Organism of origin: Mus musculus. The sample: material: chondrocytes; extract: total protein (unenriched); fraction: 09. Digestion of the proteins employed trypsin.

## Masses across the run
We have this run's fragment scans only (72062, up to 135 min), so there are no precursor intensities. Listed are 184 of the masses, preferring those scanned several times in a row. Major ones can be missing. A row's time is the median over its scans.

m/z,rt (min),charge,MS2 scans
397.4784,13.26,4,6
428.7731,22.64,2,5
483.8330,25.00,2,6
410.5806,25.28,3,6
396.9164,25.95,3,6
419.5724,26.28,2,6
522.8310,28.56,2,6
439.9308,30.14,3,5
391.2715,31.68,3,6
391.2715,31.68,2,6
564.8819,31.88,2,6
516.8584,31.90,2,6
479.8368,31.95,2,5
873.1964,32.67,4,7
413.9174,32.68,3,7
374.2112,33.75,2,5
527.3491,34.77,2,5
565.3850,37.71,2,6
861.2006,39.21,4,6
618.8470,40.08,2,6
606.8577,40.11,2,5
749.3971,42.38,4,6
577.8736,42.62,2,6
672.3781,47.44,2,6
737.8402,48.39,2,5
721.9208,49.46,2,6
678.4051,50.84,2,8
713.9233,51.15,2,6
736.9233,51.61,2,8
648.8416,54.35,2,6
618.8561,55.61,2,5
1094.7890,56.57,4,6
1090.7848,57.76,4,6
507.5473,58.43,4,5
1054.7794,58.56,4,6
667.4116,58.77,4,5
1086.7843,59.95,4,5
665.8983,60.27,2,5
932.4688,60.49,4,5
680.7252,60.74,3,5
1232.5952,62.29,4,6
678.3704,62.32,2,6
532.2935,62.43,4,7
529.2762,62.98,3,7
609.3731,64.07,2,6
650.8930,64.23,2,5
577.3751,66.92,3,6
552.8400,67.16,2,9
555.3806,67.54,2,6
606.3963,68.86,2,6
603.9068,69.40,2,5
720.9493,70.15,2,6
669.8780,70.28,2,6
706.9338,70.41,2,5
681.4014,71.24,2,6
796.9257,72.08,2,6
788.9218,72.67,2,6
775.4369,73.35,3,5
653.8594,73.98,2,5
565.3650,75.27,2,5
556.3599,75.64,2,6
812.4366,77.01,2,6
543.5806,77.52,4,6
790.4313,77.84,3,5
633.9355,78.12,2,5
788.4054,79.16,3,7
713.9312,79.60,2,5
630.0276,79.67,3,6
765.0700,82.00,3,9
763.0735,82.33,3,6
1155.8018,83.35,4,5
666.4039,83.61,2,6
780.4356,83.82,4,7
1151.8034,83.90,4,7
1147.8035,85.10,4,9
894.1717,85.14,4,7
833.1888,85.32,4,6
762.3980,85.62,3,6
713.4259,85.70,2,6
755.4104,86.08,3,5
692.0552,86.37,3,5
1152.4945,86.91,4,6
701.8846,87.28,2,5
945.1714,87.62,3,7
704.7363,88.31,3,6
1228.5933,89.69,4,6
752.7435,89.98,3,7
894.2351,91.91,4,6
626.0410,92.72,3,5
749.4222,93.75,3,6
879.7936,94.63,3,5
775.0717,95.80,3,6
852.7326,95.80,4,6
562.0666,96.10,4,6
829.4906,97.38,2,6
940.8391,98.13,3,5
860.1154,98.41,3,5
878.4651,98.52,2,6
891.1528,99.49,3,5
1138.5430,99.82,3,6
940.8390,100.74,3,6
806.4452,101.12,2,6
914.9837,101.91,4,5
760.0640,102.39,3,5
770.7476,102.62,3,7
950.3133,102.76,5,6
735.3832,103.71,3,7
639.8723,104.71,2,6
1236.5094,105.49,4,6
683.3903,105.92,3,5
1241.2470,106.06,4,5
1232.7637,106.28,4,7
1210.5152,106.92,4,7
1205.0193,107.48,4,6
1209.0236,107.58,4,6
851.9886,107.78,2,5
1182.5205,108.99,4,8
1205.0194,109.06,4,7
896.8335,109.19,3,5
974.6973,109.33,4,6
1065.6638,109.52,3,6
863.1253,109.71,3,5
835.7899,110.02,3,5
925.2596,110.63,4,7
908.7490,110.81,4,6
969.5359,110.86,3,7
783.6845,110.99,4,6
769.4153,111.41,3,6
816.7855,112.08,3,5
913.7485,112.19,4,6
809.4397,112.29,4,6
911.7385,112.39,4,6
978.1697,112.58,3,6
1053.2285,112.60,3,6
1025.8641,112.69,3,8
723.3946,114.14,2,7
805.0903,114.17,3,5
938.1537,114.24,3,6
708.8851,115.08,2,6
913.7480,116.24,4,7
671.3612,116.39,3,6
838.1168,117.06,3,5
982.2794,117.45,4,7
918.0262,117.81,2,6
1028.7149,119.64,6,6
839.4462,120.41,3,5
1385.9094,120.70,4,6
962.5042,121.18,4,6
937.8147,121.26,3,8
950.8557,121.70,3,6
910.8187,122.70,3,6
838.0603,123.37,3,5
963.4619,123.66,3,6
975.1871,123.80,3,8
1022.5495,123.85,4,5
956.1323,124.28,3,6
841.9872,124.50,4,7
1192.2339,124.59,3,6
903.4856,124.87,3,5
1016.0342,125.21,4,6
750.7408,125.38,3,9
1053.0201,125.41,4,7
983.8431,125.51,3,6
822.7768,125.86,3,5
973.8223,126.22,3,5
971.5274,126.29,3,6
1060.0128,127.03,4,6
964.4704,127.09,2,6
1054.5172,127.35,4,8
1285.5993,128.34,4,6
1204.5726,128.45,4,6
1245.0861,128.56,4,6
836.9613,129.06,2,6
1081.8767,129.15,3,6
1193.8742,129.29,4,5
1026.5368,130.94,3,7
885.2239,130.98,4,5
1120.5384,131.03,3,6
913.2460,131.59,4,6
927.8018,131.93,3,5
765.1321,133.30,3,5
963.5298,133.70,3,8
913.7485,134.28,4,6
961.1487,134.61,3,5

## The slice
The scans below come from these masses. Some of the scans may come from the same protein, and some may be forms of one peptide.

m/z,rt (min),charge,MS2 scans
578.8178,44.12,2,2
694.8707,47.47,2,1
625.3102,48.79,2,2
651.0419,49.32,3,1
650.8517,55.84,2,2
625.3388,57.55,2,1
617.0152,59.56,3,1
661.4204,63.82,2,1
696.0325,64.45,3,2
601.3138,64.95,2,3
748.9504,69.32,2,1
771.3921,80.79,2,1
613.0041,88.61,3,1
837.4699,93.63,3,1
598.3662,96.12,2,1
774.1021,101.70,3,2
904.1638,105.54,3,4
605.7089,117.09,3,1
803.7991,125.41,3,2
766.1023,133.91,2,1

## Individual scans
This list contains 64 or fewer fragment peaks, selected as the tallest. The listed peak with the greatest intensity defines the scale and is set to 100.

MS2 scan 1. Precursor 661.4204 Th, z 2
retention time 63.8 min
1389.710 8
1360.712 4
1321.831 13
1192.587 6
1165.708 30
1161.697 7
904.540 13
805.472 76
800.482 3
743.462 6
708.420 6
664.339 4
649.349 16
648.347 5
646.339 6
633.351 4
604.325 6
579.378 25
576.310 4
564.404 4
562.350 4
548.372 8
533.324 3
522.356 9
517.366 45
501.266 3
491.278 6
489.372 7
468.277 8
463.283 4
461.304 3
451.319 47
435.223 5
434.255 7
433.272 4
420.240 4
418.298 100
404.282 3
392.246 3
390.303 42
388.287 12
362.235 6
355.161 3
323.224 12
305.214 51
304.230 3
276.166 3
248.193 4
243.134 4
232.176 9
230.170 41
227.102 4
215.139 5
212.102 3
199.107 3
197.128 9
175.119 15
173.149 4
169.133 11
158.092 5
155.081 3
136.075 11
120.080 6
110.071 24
Rank 1: [+304.2071]-IVPEGAK[+304.2071] (confidence 99%)
Matched peaks:
169.133  VP-CO internal
197.128  VP internal
199.107  PE-CO internal
227.102  PE internal
305.214  cleaved tag
355.161  PEGA internal
390.303  a1
418.298  b1
451.319  y1
489.372  a2
517.366  b2
522.356  y2
562.350  y3-NH3
579.378  y3
708.420  y4
743.462  b4
800.482  b5
805.472  y5
904.540  y6
1321.831  prec

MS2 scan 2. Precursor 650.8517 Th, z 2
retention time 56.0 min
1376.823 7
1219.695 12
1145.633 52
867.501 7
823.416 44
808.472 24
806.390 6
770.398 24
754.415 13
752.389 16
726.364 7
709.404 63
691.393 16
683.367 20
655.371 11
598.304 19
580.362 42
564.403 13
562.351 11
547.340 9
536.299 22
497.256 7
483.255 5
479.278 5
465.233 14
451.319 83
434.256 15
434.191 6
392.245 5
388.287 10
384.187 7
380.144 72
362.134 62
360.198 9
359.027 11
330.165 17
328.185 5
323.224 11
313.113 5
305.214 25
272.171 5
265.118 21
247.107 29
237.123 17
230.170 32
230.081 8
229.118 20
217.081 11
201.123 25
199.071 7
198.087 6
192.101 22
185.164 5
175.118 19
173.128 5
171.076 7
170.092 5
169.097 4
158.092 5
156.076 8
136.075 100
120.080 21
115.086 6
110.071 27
Rank 1: YTDLVEEK[+304.2071] (confidence 99%)
Matched peaks:
136.075  Y immonium
199.071  TD-H2O internal
201.123  DL-CO internal
217.081  TD internal
229.118  DL internal
237.123  a2
247.107  b2-H2O
265.118  b2
305.214  cleaved tag
328.185  DLV internal
330.165  TDL internal
362.134  b3-H2O
380.144  b3
451.319  y1
562.351  y2-H2O
580.362  y2
691.393  y3-H2O
709.404  y3
808.472  y4

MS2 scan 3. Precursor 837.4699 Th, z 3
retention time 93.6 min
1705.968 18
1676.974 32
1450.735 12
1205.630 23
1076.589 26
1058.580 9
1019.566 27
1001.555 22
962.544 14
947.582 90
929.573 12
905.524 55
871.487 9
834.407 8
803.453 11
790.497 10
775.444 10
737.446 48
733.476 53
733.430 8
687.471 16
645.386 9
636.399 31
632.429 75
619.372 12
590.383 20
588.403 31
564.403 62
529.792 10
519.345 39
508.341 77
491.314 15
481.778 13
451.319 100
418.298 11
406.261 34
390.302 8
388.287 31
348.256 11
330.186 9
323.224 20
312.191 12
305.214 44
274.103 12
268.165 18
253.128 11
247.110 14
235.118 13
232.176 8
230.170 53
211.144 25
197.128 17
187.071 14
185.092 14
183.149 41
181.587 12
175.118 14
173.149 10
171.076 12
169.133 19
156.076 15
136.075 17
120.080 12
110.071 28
Rank 1: [+304.2071]-TLLTGDGGGESTGLPLTQGK[+304.2071] (confidence 99%)
Matched peaks:
183.149  LP-CO internal
187.071  GE internal
211.144  LP internal
268.165  GLP internal
274.103  TGD internal
305.214  cleaved tag
312.191  PLT internal
406.261  b1
451.319  y1
491.314  y2-NH3
508.341  y2
519.345  b2
619.372  y3-NH3
632.429  b3
636.399  y3
733.476  b4
737.446  y4
790.497  b5
905.524  b6
929.573  y6-H2O
947.582  y6
962.544  b7
1001.555  b8-H2O
1019.566  b8
1058.580  b9-H2O
1076.589  b9
1205.630  b10
1450.735  b13

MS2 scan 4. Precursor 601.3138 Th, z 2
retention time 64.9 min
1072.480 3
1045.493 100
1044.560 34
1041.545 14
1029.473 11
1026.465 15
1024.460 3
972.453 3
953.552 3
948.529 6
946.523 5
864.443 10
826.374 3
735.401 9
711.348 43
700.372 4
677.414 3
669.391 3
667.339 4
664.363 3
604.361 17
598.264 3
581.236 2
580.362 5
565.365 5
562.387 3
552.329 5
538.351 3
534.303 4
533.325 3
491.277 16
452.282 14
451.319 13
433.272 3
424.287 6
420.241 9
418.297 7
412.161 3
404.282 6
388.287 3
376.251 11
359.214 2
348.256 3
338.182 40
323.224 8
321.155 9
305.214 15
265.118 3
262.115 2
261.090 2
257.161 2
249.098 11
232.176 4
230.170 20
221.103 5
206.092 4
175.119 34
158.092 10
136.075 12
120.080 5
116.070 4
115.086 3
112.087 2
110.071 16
Rank 1: [+304.2071]-ADLMEYR (confidence 99%)
Matched peaks:
112.087  R-NH3 immonium
136.075  Y immonium
158.092  y1-NH3
175.119  y1
305.214  cleaved tag
321.155  y2-NH3
338.182  y2
348.256  a1
376.251  b1
491.277  b2
581.236  y4-NH3
598.264  y4
604.361  b3
711.348  y5
735.401  b4
826.374  y6
864.443  b5

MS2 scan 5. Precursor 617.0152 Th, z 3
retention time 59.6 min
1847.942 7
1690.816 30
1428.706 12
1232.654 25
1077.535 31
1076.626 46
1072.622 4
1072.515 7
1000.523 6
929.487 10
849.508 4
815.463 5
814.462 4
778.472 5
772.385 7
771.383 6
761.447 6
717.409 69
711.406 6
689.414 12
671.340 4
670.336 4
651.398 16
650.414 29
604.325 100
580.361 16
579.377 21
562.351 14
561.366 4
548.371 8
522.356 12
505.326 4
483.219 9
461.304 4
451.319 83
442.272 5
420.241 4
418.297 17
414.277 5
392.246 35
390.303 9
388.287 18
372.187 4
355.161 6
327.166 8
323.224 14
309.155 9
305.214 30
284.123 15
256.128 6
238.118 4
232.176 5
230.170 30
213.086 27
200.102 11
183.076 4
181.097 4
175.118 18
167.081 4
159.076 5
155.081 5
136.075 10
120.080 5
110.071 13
Rank 1: [+304.2071]-SPDLPN[+0.9840]AAQAQK[+304.2071] (confidence 99%)
Matched peaks:
200.102  AQ internal
213.086  PD internal
284.123  PN[+0.9840]A internal
305.214  cleaved tag
355.161  PN[+0.9840]AA internal
392.246  b1
451.319  y1
461.304  a2
483.219  PN[+0.9840]AAQ internal
561.366  y2-H2O
562.351  y2-NH3
579.377  y2
604.325  b3
650.414  y3
689.414  a4
717.409  b4
761.447  y4-NH3
778.472  y4
814.462  b5
849.508  y5
929.487  b6
1000.523  b7

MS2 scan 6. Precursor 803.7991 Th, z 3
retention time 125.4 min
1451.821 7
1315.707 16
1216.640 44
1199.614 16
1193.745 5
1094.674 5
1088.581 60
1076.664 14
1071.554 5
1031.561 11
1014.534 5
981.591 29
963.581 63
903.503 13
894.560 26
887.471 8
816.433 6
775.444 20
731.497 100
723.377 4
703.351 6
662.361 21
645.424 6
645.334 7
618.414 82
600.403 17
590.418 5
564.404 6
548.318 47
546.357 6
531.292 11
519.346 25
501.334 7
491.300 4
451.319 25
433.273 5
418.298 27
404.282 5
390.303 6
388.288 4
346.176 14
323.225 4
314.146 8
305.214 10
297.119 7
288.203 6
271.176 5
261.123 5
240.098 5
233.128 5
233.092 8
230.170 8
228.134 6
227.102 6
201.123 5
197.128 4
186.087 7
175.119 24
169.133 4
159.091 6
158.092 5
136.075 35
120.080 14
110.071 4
Rank 1: [+304.2071]-ITVLYSLVQGQQLNPYLR (confidence 99%)
Matched peaks:
136.075  Y immonium
158.092  y1-NH3
175.119  y1
186.087  QG internal
201.123  TV internal
228.134  VQ internal
233.128  PY-CO internal
261.123  PY internal
271.176  y2-NH3
288.203  y2
305.214  cleaved tag
314.146  QGQ internal
390.303  a1
418.298  b1
501.334  b2-H2O
519.346  b2
531.292  y4-NH3
548.318  y4
590.418  a3
600.403  b3-H2O
618.414  b3
645.334  y5-NH3
662.361  y5
731.497  b4
775.444  y6
894.560  b5
903.503  y7
963.581  b6-H2O
981.591  b6
1014.534  y8-NH3
1031.561  y8
1071.554  y9-NH3
1076.664  b7-H2O
1088.581  y9
1094.674  b7
1193.745  b8
1199.614  y10-NH3
1216.640  y10
1315.707  y11

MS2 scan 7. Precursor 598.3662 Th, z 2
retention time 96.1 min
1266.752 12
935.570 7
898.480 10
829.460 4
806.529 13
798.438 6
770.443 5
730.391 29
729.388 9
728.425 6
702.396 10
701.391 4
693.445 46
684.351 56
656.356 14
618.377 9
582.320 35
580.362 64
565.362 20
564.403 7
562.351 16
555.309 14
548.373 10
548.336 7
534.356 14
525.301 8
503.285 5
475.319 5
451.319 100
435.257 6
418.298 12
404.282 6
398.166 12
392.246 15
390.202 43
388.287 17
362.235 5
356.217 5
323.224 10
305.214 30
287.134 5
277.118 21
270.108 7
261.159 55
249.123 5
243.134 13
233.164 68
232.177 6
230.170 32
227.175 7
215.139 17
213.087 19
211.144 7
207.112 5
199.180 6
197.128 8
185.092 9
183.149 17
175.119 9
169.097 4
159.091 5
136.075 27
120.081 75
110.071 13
Rank 1: IFEILEK[+304.2071] (confidence 60%); else LFELLEK[+304.2071] (confidence 35%)
Matched peaks for the first candidate:
120.081  F immonium
199.180  IL-CO internal
215.139  EI-CO internal
227.175  IL internal
233.164  a2
243.134  EI internal
249.123  FE-CO internal
261.159  b2
277.118  FE internal
305.214  cleaved tag
356.217  EIL internal
390.202  b3
451.319  y1
503.285  b4
562.351  y2-H2O
580.362  y2
693.445  y3
806.529  y4
935.570  y5

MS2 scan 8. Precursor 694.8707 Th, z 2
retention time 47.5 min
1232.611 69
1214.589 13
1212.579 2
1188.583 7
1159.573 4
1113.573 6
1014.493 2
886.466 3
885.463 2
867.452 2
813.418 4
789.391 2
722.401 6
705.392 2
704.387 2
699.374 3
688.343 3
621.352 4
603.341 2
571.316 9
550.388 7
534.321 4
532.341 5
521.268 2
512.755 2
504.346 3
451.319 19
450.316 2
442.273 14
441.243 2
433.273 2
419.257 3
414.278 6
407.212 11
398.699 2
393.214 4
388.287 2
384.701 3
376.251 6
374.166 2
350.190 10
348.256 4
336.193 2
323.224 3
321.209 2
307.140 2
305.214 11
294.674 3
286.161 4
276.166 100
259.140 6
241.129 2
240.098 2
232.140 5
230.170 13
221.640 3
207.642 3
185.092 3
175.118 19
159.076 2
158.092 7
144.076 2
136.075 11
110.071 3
Rank 1: [+304.2071]-AGTSTYIDTR (confidence 99%)
Matched peaks:
136.075  Y immonium
158.092  y1-NH3
175.118  y1
259.140  y2-NH3
276.166  y2
305.214  cleaved tag
348.256  a1
374.166  y3-NH3
376.251  b1
384.701  y6++
433.273  b2
534.321  b3
603.341  b4-H2O
621.352  b4
704.387  b5-H2O
722.401  b5
867.452  b6-H2O
885.463  b6
1113.573  b8

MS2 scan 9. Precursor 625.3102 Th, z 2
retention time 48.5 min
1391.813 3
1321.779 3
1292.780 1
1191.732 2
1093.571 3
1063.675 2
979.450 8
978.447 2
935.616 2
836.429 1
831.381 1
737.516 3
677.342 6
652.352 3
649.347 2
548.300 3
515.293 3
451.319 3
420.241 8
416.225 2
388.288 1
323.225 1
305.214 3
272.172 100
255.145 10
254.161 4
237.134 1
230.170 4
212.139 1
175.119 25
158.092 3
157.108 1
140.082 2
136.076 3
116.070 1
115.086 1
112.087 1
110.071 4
Rank 1: [+304.2071]-DQEWDPR (confidence 98%)
Matched peaks:
112.087  R-NH3 immonium
157.108  y1-H2O
158.092  y1-NH3
175.119  y1
254.161  y2-H2O
255.145  y2-NH3
272.172  y2
305.214  cleaved tag
420.241  b1
548.300  b2
649.347  a3
677.342  b3
978.447  b5

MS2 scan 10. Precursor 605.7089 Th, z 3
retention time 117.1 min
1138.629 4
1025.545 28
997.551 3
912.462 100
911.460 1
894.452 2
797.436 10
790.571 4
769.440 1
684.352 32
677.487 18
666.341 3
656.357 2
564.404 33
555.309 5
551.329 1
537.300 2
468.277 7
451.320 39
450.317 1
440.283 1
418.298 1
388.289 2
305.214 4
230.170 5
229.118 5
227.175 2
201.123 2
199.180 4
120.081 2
Rank 1: [+304.2071]-YSEIDIILLK[+304.2071] (confidence 99%)
Matched peaks:
199.180  II-CO internal
201.123  ID-CO internal
227.175  II internal
229.118  ID internal
305.214  cleaved tag
440.283  a1
451.320  y1
468.277  b1
537.300  b2-H2O
555.309  b2
564.404  y2
656.357  a3
666.341  b3-H2O
677.487  y3
684.352  b3
769.440  a4
790.571  y4
797.436  b4
894.452  b5-H2O
912.462  b5
997.551  a6
1025.545  b6
1138.629  b7

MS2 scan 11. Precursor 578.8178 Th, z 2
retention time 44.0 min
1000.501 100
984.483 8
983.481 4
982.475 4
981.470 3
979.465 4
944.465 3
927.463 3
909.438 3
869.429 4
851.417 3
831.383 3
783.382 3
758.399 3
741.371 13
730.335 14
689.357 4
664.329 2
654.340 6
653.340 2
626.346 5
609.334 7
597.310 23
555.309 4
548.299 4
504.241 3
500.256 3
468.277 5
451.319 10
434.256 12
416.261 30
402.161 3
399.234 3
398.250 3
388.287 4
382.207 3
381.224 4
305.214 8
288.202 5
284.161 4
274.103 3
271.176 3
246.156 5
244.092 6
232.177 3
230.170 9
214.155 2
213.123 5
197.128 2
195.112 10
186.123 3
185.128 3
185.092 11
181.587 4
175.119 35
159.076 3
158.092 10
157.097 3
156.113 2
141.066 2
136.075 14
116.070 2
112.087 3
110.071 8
Rank 1: [+304.2071]-YSADQIR (confidence 99%)
Matched peaks:
112.087  R-NH3 immonium
136.075  Y immonium
158.092  y1-NH3
175.119  y1
271.176  y2-NH3
274.103  SAD internal
288.202  y2
305.214  cleaved tag
398.250  y3-H2O
399.234  y3-NH3
402.161  SADQ internal
416.261  y3
468.277  b1
555.309  b2
626.346  b3
689.357  y6
741.371  b4
851.417  b5-H2O
869.429  b5
Further peaks fit a co-eluting peptide: [+304.2071]-EYGEQIDPSTHR, 3+, precursor 579.29. Ions: y4 500.256, y5 597.310, b3 654.340, b4 783.382

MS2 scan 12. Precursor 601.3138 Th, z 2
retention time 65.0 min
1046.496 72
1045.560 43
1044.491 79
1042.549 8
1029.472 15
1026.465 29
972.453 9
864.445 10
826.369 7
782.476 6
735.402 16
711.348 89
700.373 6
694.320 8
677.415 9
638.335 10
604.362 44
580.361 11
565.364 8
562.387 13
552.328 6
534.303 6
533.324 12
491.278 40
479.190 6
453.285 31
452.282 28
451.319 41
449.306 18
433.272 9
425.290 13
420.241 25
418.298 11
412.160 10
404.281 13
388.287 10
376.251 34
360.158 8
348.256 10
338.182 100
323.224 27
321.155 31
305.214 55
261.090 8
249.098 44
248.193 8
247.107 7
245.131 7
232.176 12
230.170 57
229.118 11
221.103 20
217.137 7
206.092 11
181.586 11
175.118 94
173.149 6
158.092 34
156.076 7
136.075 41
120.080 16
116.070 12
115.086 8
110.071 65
Same precursor as scan 4 and at about the same time. Shared peaks include that scan's b2, b3, b4, b5, y1, y2, y5 and y6.
Rank 1: [+304.2071]-ADLMEYR (confidence 98%)
Matched peaks:
136.075  Y immonium
158.092  y1-NH3
175.118  y1
305.214  cleaved tag
321.155  y2-NH3
338.182  y2
348.256  a1
360.158  DLM internal
376.251  b1
491.278  b2
604.362  b3
694.320  y5-NH3
711.348  y5
735.402  b4
826.369  y6
864.445  b5

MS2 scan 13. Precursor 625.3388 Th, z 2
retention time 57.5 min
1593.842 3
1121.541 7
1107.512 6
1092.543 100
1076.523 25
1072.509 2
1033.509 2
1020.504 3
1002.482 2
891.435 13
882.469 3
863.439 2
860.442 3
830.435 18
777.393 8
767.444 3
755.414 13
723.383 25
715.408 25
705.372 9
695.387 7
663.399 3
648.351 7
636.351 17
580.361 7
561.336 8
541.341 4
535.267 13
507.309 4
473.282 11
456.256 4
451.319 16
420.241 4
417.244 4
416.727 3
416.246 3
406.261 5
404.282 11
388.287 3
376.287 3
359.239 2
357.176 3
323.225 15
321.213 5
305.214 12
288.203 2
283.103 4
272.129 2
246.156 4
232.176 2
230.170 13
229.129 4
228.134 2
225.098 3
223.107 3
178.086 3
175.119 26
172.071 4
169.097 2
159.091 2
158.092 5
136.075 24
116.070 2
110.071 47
Rank 1: [+304.2071]-DDIENIAR (confidence 99%)
Matched peaks:
158.092  y1-NH3
175.119  y1
229.129  y2-NH3
246.156  y2
305.214  cleaved tag
357.176  IEN internal
359.239  y3
420.241  b1
456.256  y4-NH3
473.282  y4
535.267  b2
648.351  b3
715.408  y6
777.393  b4
830.435  y7
863.439  a5
891.435  b5

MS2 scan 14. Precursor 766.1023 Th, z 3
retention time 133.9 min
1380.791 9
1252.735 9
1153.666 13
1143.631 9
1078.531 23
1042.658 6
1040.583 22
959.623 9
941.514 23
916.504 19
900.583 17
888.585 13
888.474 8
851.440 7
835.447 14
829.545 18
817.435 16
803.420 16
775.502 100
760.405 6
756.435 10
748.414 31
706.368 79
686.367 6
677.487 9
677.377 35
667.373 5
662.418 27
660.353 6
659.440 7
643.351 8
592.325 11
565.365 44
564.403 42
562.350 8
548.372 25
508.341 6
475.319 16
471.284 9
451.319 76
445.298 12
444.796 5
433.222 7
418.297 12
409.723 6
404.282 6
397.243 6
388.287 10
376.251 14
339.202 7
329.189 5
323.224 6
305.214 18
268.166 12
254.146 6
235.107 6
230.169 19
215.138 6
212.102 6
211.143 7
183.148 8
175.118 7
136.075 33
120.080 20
Rank 1: [+304.2071]-TGENPLQVLVNAIINSGPR (confidence 99%)
Matched peaks:
175.118  y1
305.214  cleaved tag
329.189  y3
339.202  PLQ internal
592.325  b3
643.351  y6
706.368  b4
756.435  y7
803.420  b5
916.504  b6
941.514  y9
1040.583  y10
1143.631  b8
1153.666  y11
1252.735  y12
1380.791  y13

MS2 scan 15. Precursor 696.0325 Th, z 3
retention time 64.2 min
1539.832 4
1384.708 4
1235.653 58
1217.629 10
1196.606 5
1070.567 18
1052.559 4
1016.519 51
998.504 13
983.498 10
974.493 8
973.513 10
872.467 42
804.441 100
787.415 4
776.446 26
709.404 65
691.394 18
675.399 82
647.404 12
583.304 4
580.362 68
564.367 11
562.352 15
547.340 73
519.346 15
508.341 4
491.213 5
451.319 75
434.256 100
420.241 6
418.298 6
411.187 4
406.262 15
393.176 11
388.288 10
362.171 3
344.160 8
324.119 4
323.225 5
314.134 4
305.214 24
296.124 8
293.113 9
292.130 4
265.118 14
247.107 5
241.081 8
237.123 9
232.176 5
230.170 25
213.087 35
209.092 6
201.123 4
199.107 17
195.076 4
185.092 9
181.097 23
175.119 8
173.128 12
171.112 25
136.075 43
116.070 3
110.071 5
Rank 1: [+304.2071]-EIQEPDPTYEEK[+304.2071] (confidence 99%)
Matched peaks:
136.075  Y immonium
171.112  PT-CO internal
181.097  PT-H2O internal
185.092  PD-CO internal
199.107  PT internal
213.087  PD internal
237.123  TY-CO internal
247.107  TY-H2O internal
265.118  TY internal
293.113  YE internal
296.124  DPT-H2O internal
305.214  cleaved tag
314.134  DPT internal
344.160  PTY-H2O internal
362.171  PTY internal
406.262  a1
411.187  PDPT internal
434.256  b1
451.319  y1
491.213  PTYE internal
519.346  a2
547.340  b2
562.352  y2-H2O
580.362  y2
647.404  a3
675.399  b3
691.394  y3-H2O
709.404  y3
776.446  a4
787.415  b4-NH3
804.441  b4
872.467  y4
973.513  y5
998.504  b6-H2O
1016.519  b6
1052.559  y6-H2O
1070.567  y6
1196.606  b8-H2O

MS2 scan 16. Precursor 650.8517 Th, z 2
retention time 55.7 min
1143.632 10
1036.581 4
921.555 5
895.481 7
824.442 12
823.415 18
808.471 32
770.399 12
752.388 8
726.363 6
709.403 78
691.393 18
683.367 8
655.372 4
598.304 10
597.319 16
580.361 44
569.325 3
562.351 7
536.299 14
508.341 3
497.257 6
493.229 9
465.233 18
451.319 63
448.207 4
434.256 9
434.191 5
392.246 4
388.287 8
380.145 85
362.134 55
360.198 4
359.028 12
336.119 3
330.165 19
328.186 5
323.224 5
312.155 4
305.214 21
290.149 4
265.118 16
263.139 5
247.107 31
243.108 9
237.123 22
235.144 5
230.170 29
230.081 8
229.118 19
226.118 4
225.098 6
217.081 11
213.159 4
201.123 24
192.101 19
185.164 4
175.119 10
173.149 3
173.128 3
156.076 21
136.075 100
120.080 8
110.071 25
Same precursor as scan 2 and at about the same time. Recurring here: that scan's b2, b3, y1, y2, y3 and y4.
Rank 1: YTDLVEEK[+304.2071] (confidence 99%)
Matched peaks:
136.075  Y immonium
185.164  LV-CO internal
201.123  DL-CO internal
213.159  LV internal
217.081  TD internal
229.118  DL internal
237.123  a2
247.107  b2-H2O
265.118  b2
305.214  cleaved tag
312.155  TDL-H2O internal
328.186  DLV internal
330.165  TDL internal
362.134  b3-H2O
380.145  b3
451.319  y1
465.233  a4
493.229  b4
562.351  y2-H2O
569.325  y7++
580.361  y2
691.393  y3-H2O
709.403  y3
808.471  y4
921.555  y5
1036.581  y6

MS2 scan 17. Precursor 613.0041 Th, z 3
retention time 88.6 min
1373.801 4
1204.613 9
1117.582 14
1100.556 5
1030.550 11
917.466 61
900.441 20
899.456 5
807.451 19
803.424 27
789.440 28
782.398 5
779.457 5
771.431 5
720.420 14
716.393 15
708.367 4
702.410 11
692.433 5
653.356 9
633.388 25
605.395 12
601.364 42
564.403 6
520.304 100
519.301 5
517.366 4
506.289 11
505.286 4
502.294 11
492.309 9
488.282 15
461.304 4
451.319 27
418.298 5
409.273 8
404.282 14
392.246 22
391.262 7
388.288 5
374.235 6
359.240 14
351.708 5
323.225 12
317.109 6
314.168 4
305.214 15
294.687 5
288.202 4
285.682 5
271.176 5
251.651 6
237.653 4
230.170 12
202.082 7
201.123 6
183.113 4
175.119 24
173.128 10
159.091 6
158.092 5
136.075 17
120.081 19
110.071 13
Rank 1: [+304.2071]-SQISSINSDIEALR (confidence 99%)
Matched peaks:
158.092  y1-NH3
173.128  IS-CO internal
175.119  y1
183.113  IS-H2O internal
201.123  IS internal
202.082  NS internal
271.176  y2-NH3
288.202  y2
305.214  cleaved tag
314.168  IEA internal
317.109  NSD internal
359.240  y3
392.246  b1
488.282  y4
492.309  a2
502.294  b2-H2O
520.304  b2
601.364  y5
605.395  a3
633.388  b3
702.410  b4-H2O
716.393  y6
720.420  b4
779.457  a5
789.440  b5-H2O
803.424  y7
807.451  b5
899.456  y8-H2O
900.441  y8-NH3
917.466  y8
1030.550  y9
1100.556  y10-NH3
1117.582  y10
1204.613  y11

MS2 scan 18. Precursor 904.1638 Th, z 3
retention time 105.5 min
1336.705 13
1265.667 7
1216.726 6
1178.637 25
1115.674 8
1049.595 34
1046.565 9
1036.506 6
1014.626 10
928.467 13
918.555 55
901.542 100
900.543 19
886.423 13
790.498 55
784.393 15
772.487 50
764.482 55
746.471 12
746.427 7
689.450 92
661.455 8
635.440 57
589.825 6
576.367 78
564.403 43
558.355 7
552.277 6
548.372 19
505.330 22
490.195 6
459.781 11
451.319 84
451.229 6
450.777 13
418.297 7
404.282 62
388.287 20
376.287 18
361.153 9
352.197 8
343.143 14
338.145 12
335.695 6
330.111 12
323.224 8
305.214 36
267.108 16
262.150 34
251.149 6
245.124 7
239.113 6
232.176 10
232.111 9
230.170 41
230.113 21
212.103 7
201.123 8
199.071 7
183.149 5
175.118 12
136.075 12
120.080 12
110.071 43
Rank 1: [+304.2071]-VTALTQMESAC[+57.0215]VTIHEALK[+304.2071] (confidence 99%)
Matched peaks:
110.071  H immonium
201.123  VT internal
212.103  TQ-H2O internal
230.113  TQ internal
239.113  HE-CO internal
251.149  IH internal
267.108  HE internal
305.214  cleaved tag
338.145  HEA internal
343.143  TQM-H2O internal
352.197  TIH internal
361.153  TQM internal
376.287  a1
404.282  b1
451.229  IHEA internal
451.319  y1
490.195  TQME internal
505.330  b2
548.372  a3
558.355  b3-H2O
564.403  y2
576.367  b3
635.440  y3
661.455  a4
689.450  b4
746.471  y4-H2O
764.482  y4
772.487  b5-H2O
790.498  b5
900.543  b6-H2O
901.542  y5
918.555  b6
1014.626  y6
1049.595  b7
1115.674  y7
1178.637  b8
1265.667  b9
1336.705  b10

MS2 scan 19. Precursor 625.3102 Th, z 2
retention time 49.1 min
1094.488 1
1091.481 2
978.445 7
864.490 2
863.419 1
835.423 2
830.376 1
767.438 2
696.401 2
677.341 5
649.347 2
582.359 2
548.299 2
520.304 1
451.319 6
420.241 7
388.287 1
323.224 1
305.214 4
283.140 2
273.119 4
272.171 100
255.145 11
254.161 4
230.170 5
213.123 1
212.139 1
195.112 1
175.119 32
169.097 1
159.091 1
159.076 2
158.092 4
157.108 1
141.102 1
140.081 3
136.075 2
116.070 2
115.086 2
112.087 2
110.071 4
Same precursor as scan 9. The peaks in common include scan 9's b1, b2, b3, b5, y1 and y2.
Rank 1: [+304.2071]-DQEWDPR (confidence 99%)
Matched peaks:
112.087  R-NH3 immonium
157.108  y1-H2O
158.092  y1-NH3
159.091  W immonium
175.119  y1
254.161  y2-H2O
255.145  y2-NH3
272.171  y2
305.214  cleaved tag
420.241  b1
520.304  a2
548.299  b2
649.347  a3
677.341  b3
830.376  y6
835.423  a4
863.419  b4
978.445  b5

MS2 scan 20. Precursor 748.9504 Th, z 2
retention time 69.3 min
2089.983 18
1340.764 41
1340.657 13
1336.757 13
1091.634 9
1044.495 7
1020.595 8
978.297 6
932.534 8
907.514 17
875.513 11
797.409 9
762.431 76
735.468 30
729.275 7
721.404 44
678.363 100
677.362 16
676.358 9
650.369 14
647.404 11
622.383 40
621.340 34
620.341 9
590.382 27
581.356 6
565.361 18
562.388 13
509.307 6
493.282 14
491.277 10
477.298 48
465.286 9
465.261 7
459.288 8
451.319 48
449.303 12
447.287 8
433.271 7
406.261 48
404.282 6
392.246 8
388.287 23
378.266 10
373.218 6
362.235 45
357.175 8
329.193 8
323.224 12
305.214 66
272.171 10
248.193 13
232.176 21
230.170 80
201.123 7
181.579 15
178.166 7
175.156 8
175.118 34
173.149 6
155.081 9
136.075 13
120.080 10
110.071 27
Rank 1: [+304.2071]-TALGDIGNK[+304.2071] (confidence 99%)
Matched peaks:
305.214  cleaved tag
357.175  ALGD internal
378.266  a1
406.261  b1
449.303  a2
451.319  y1
459.288  b2-H2O
477.298  b2
562.388  a3
565.361  y2
590.382  b3
622.383  y3
647.404  b4
735.468  y4
762.431  b5
875.513  b6
907.514  y6
932.534  b7
1020.595  y7
1091.634  y8

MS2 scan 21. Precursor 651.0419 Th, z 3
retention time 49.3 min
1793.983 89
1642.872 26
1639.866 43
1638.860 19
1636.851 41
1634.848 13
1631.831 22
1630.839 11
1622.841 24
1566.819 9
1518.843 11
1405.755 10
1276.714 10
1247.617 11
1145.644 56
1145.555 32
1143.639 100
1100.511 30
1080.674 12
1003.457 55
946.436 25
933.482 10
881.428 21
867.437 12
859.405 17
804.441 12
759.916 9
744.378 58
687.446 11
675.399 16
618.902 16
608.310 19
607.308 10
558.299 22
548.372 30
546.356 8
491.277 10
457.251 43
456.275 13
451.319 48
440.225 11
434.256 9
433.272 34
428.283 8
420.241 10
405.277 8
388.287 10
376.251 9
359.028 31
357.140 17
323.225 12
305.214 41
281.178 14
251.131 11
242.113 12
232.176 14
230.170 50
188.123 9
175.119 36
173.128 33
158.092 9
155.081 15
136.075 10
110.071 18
Rank 1: [+304.2071]-QLEEEQSVRPK[+304.2071] (confidence 90%)
Matched peaks:
305.214  cleaved tag
405.277  a1
433.272  b1
451.319  y1
546.356  b2
548.372  y2
675.399  b3
687.446  y3-NH3
804.441  b4
933.482  b5
1276.714  y8
1405.755  y9
1518.843  y10

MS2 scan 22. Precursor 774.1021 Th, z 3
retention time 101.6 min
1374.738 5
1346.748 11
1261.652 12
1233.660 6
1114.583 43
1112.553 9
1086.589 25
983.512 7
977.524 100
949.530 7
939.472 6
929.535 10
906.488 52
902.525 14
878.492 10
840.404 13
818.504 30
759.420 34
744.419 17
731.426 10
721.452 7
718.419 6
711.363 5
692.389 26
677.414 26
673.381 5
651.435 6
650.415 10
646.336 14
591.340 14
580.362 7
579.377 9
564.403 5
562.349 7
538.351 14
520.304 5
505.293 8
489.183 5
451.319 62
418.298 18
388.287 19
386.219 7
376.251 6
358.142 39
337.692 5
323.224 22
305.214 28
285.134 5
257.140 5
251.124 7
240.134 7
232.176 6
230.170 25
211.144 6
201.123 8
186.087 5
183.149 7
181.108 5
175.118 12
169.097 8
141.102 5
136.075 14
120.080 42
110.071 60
Rank 1: [+304.2071]-Q[-17.0265]TELFAHFIQPAAQK[+304.2071] (confidence 70%)
Matched peaks:
110.071  H immonium
120.080  F immonium
141.102  PA-CO internal
169.097  PA internal
240.134  PAA internal
257.140  HF-CO internal
285.134  HF internal
305.214  cleaved tag
451.319  y1
562.349  y2-NH3
579.377  y2
646.336  b3
650.415  y3
721.452  y4
731.426  a4
759.420  b4
818.504  y5
878.492  a5
906.488  b5
929.535  y6-NH3
949.530  a6
977.524  b6
1086.589  a7
1114.583  b7
1233.660  a8
1261.652  b8
1346.748  a9
1374.738  b9

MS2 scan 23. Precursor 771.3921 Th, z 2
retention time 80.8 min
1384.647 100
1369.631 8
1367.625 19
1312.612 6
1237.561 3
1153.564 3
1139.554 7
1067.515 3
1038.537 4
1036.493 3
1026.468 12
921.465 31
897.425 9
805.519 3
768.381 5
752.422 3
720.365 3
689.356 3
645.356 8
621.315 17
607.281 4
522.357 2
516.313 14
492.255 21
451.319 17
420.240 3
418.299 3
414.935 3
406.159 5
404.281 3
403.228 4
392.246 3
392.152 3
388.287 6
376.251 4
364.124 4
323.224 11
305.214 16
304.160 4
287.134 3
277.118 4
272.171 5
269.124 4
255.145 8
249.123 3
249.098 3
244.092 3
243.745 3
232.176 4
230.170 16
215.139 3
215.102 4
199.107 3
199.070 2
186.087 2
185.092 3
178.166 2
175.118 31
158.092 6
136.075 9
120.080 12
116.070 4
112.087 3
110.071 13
Rank 1: [+304.2071]-SNDFEELVER (confidence 99%)
Matched peaks:
112.087  R-NH3 immonium
120.080  F immonium
158.092  y1-NH3
175.118  y1
287.134  y2-NH3
304.160  y2
305.214  cleaved tag
392.246  b1
403.228  y3
406.159  FEE internal
516.313  y4
621.315  b3
645.356  y5
768.381  b4
897.425  b5
921.465  y7
1026.468  b6
1036.493  y8
1139.554  b7

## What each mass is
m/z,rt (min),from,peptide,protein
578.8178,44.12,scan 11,[+304.2071]-YSADQIR,Ube3a
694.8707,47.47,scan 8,[+304.2071]-AGTSTYIDTR,Capn6
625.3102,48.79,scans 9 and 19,[+304.2071]-DQEWDPR,Capn6
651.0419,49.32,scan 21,[+304.2071]-QLEEEQSVRPK[+304.2071],Ccnb1
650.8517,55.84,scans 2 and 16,YTDLVEEK[+304.2071],Capn6
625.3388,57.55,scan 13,[+304.2071]-DDIENIAR,Smarca5
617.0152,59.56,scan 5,[+304.2071]-SPDLPN[+0.9840]AAQAQK[+304.2071],Smarca5
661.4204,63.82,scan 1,[+304.2071]-IVPEGAK[+304.2071],Irf4
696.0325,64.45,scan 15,[+304.2071]-EIQEPDPTYEEK[+304.2071],Smarca5
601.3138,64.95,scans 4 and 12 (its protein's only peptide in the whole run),[+304.2071]-ADLMEYR,Csgalnact2 (rests on one peptide)
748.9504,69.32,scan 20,[+304.2071]-TALGDIGNK[+304.2071],Ccnb1
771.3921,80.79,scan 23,[+304.2071]-SNDFEELVER,Irf4
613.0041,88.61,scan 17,[+304.2071]-SQISSINSDIEALR,Mprip
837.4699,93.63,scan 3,[+304.2071]-TLLTGDGGGESTGLPLTQGK[+304.2071],Mprip
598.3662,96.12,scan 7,IFEILEK[+304.2071] (I or L uncertain),Smarca5 (or a close relative)
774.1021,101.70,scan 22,[+304.2071]-Q[-17.0265]TELFAHFIQPAAQK[+304.2071] (uncertain),"Smarca5, if the peptide is right"
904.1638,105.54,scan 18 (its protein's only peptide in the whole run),[+304.2071]-VTALTQMESAC[+57.0215]VTIHEALK[+304.2071],Tmed3 (rests on one peptide)
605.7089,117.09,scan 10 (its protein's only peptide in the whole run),[+304.2071]-YSEIDIILLK[+304.2071],Tnpo2 (rests on one peptide)
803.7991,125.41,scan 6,[+304.2071]-ITVLYSLVQGQQLNPYLR,Ube3a
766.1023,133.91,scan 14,[+304.2071]-TGENPLQVLVNAIINSGPR,Rps5

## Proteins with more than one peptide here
- Scans 1 and 23: 2 peptides of Interferon regulatory factor 4 (Irf4, Q64287). These scans cover residues 104-113 and 127-133 of its 450 residues.
- Scans 2, 8, 9, 16 and 19: 3 peptides of Calpain-6 (Capn6, O35646). These scans cover residues 106-112, 204-211 and 445-454 of its 641 residues.
- Scans 3 and 17: 2 peptides of Myosin phosphatase Rho-interacting protein (Mprip, P97434). These scans cover residues 792-805 and 877-896 of its 1024 residues.
- Scans 5, 7, 13 and 15: 4 peptides of SWI/SNF-related matrix-associated actin-dependent regulator of chromatin subfamily A member 5 (Smarca5, Q91ZW3). These scans cover residues 71-82, 780-786, 802-813 and 862-869 of its 1051 residues. 1 of the peptides could also come from a close relative. Scan 22 may belong here too.
- Scans 6 and 11: 2 peptides of Ubiquitin-protein ligase E3A (Ube3a, O08759). These scans cover residues 326-332 and 502-519 of its 870 residues.
- Scans 20 and 21: 2 peptides of G2/mitotic-specific cyclin-B1 (Ccnb1, P24860). These scans cover residues 43-51 and 177-187 of its 430 residues.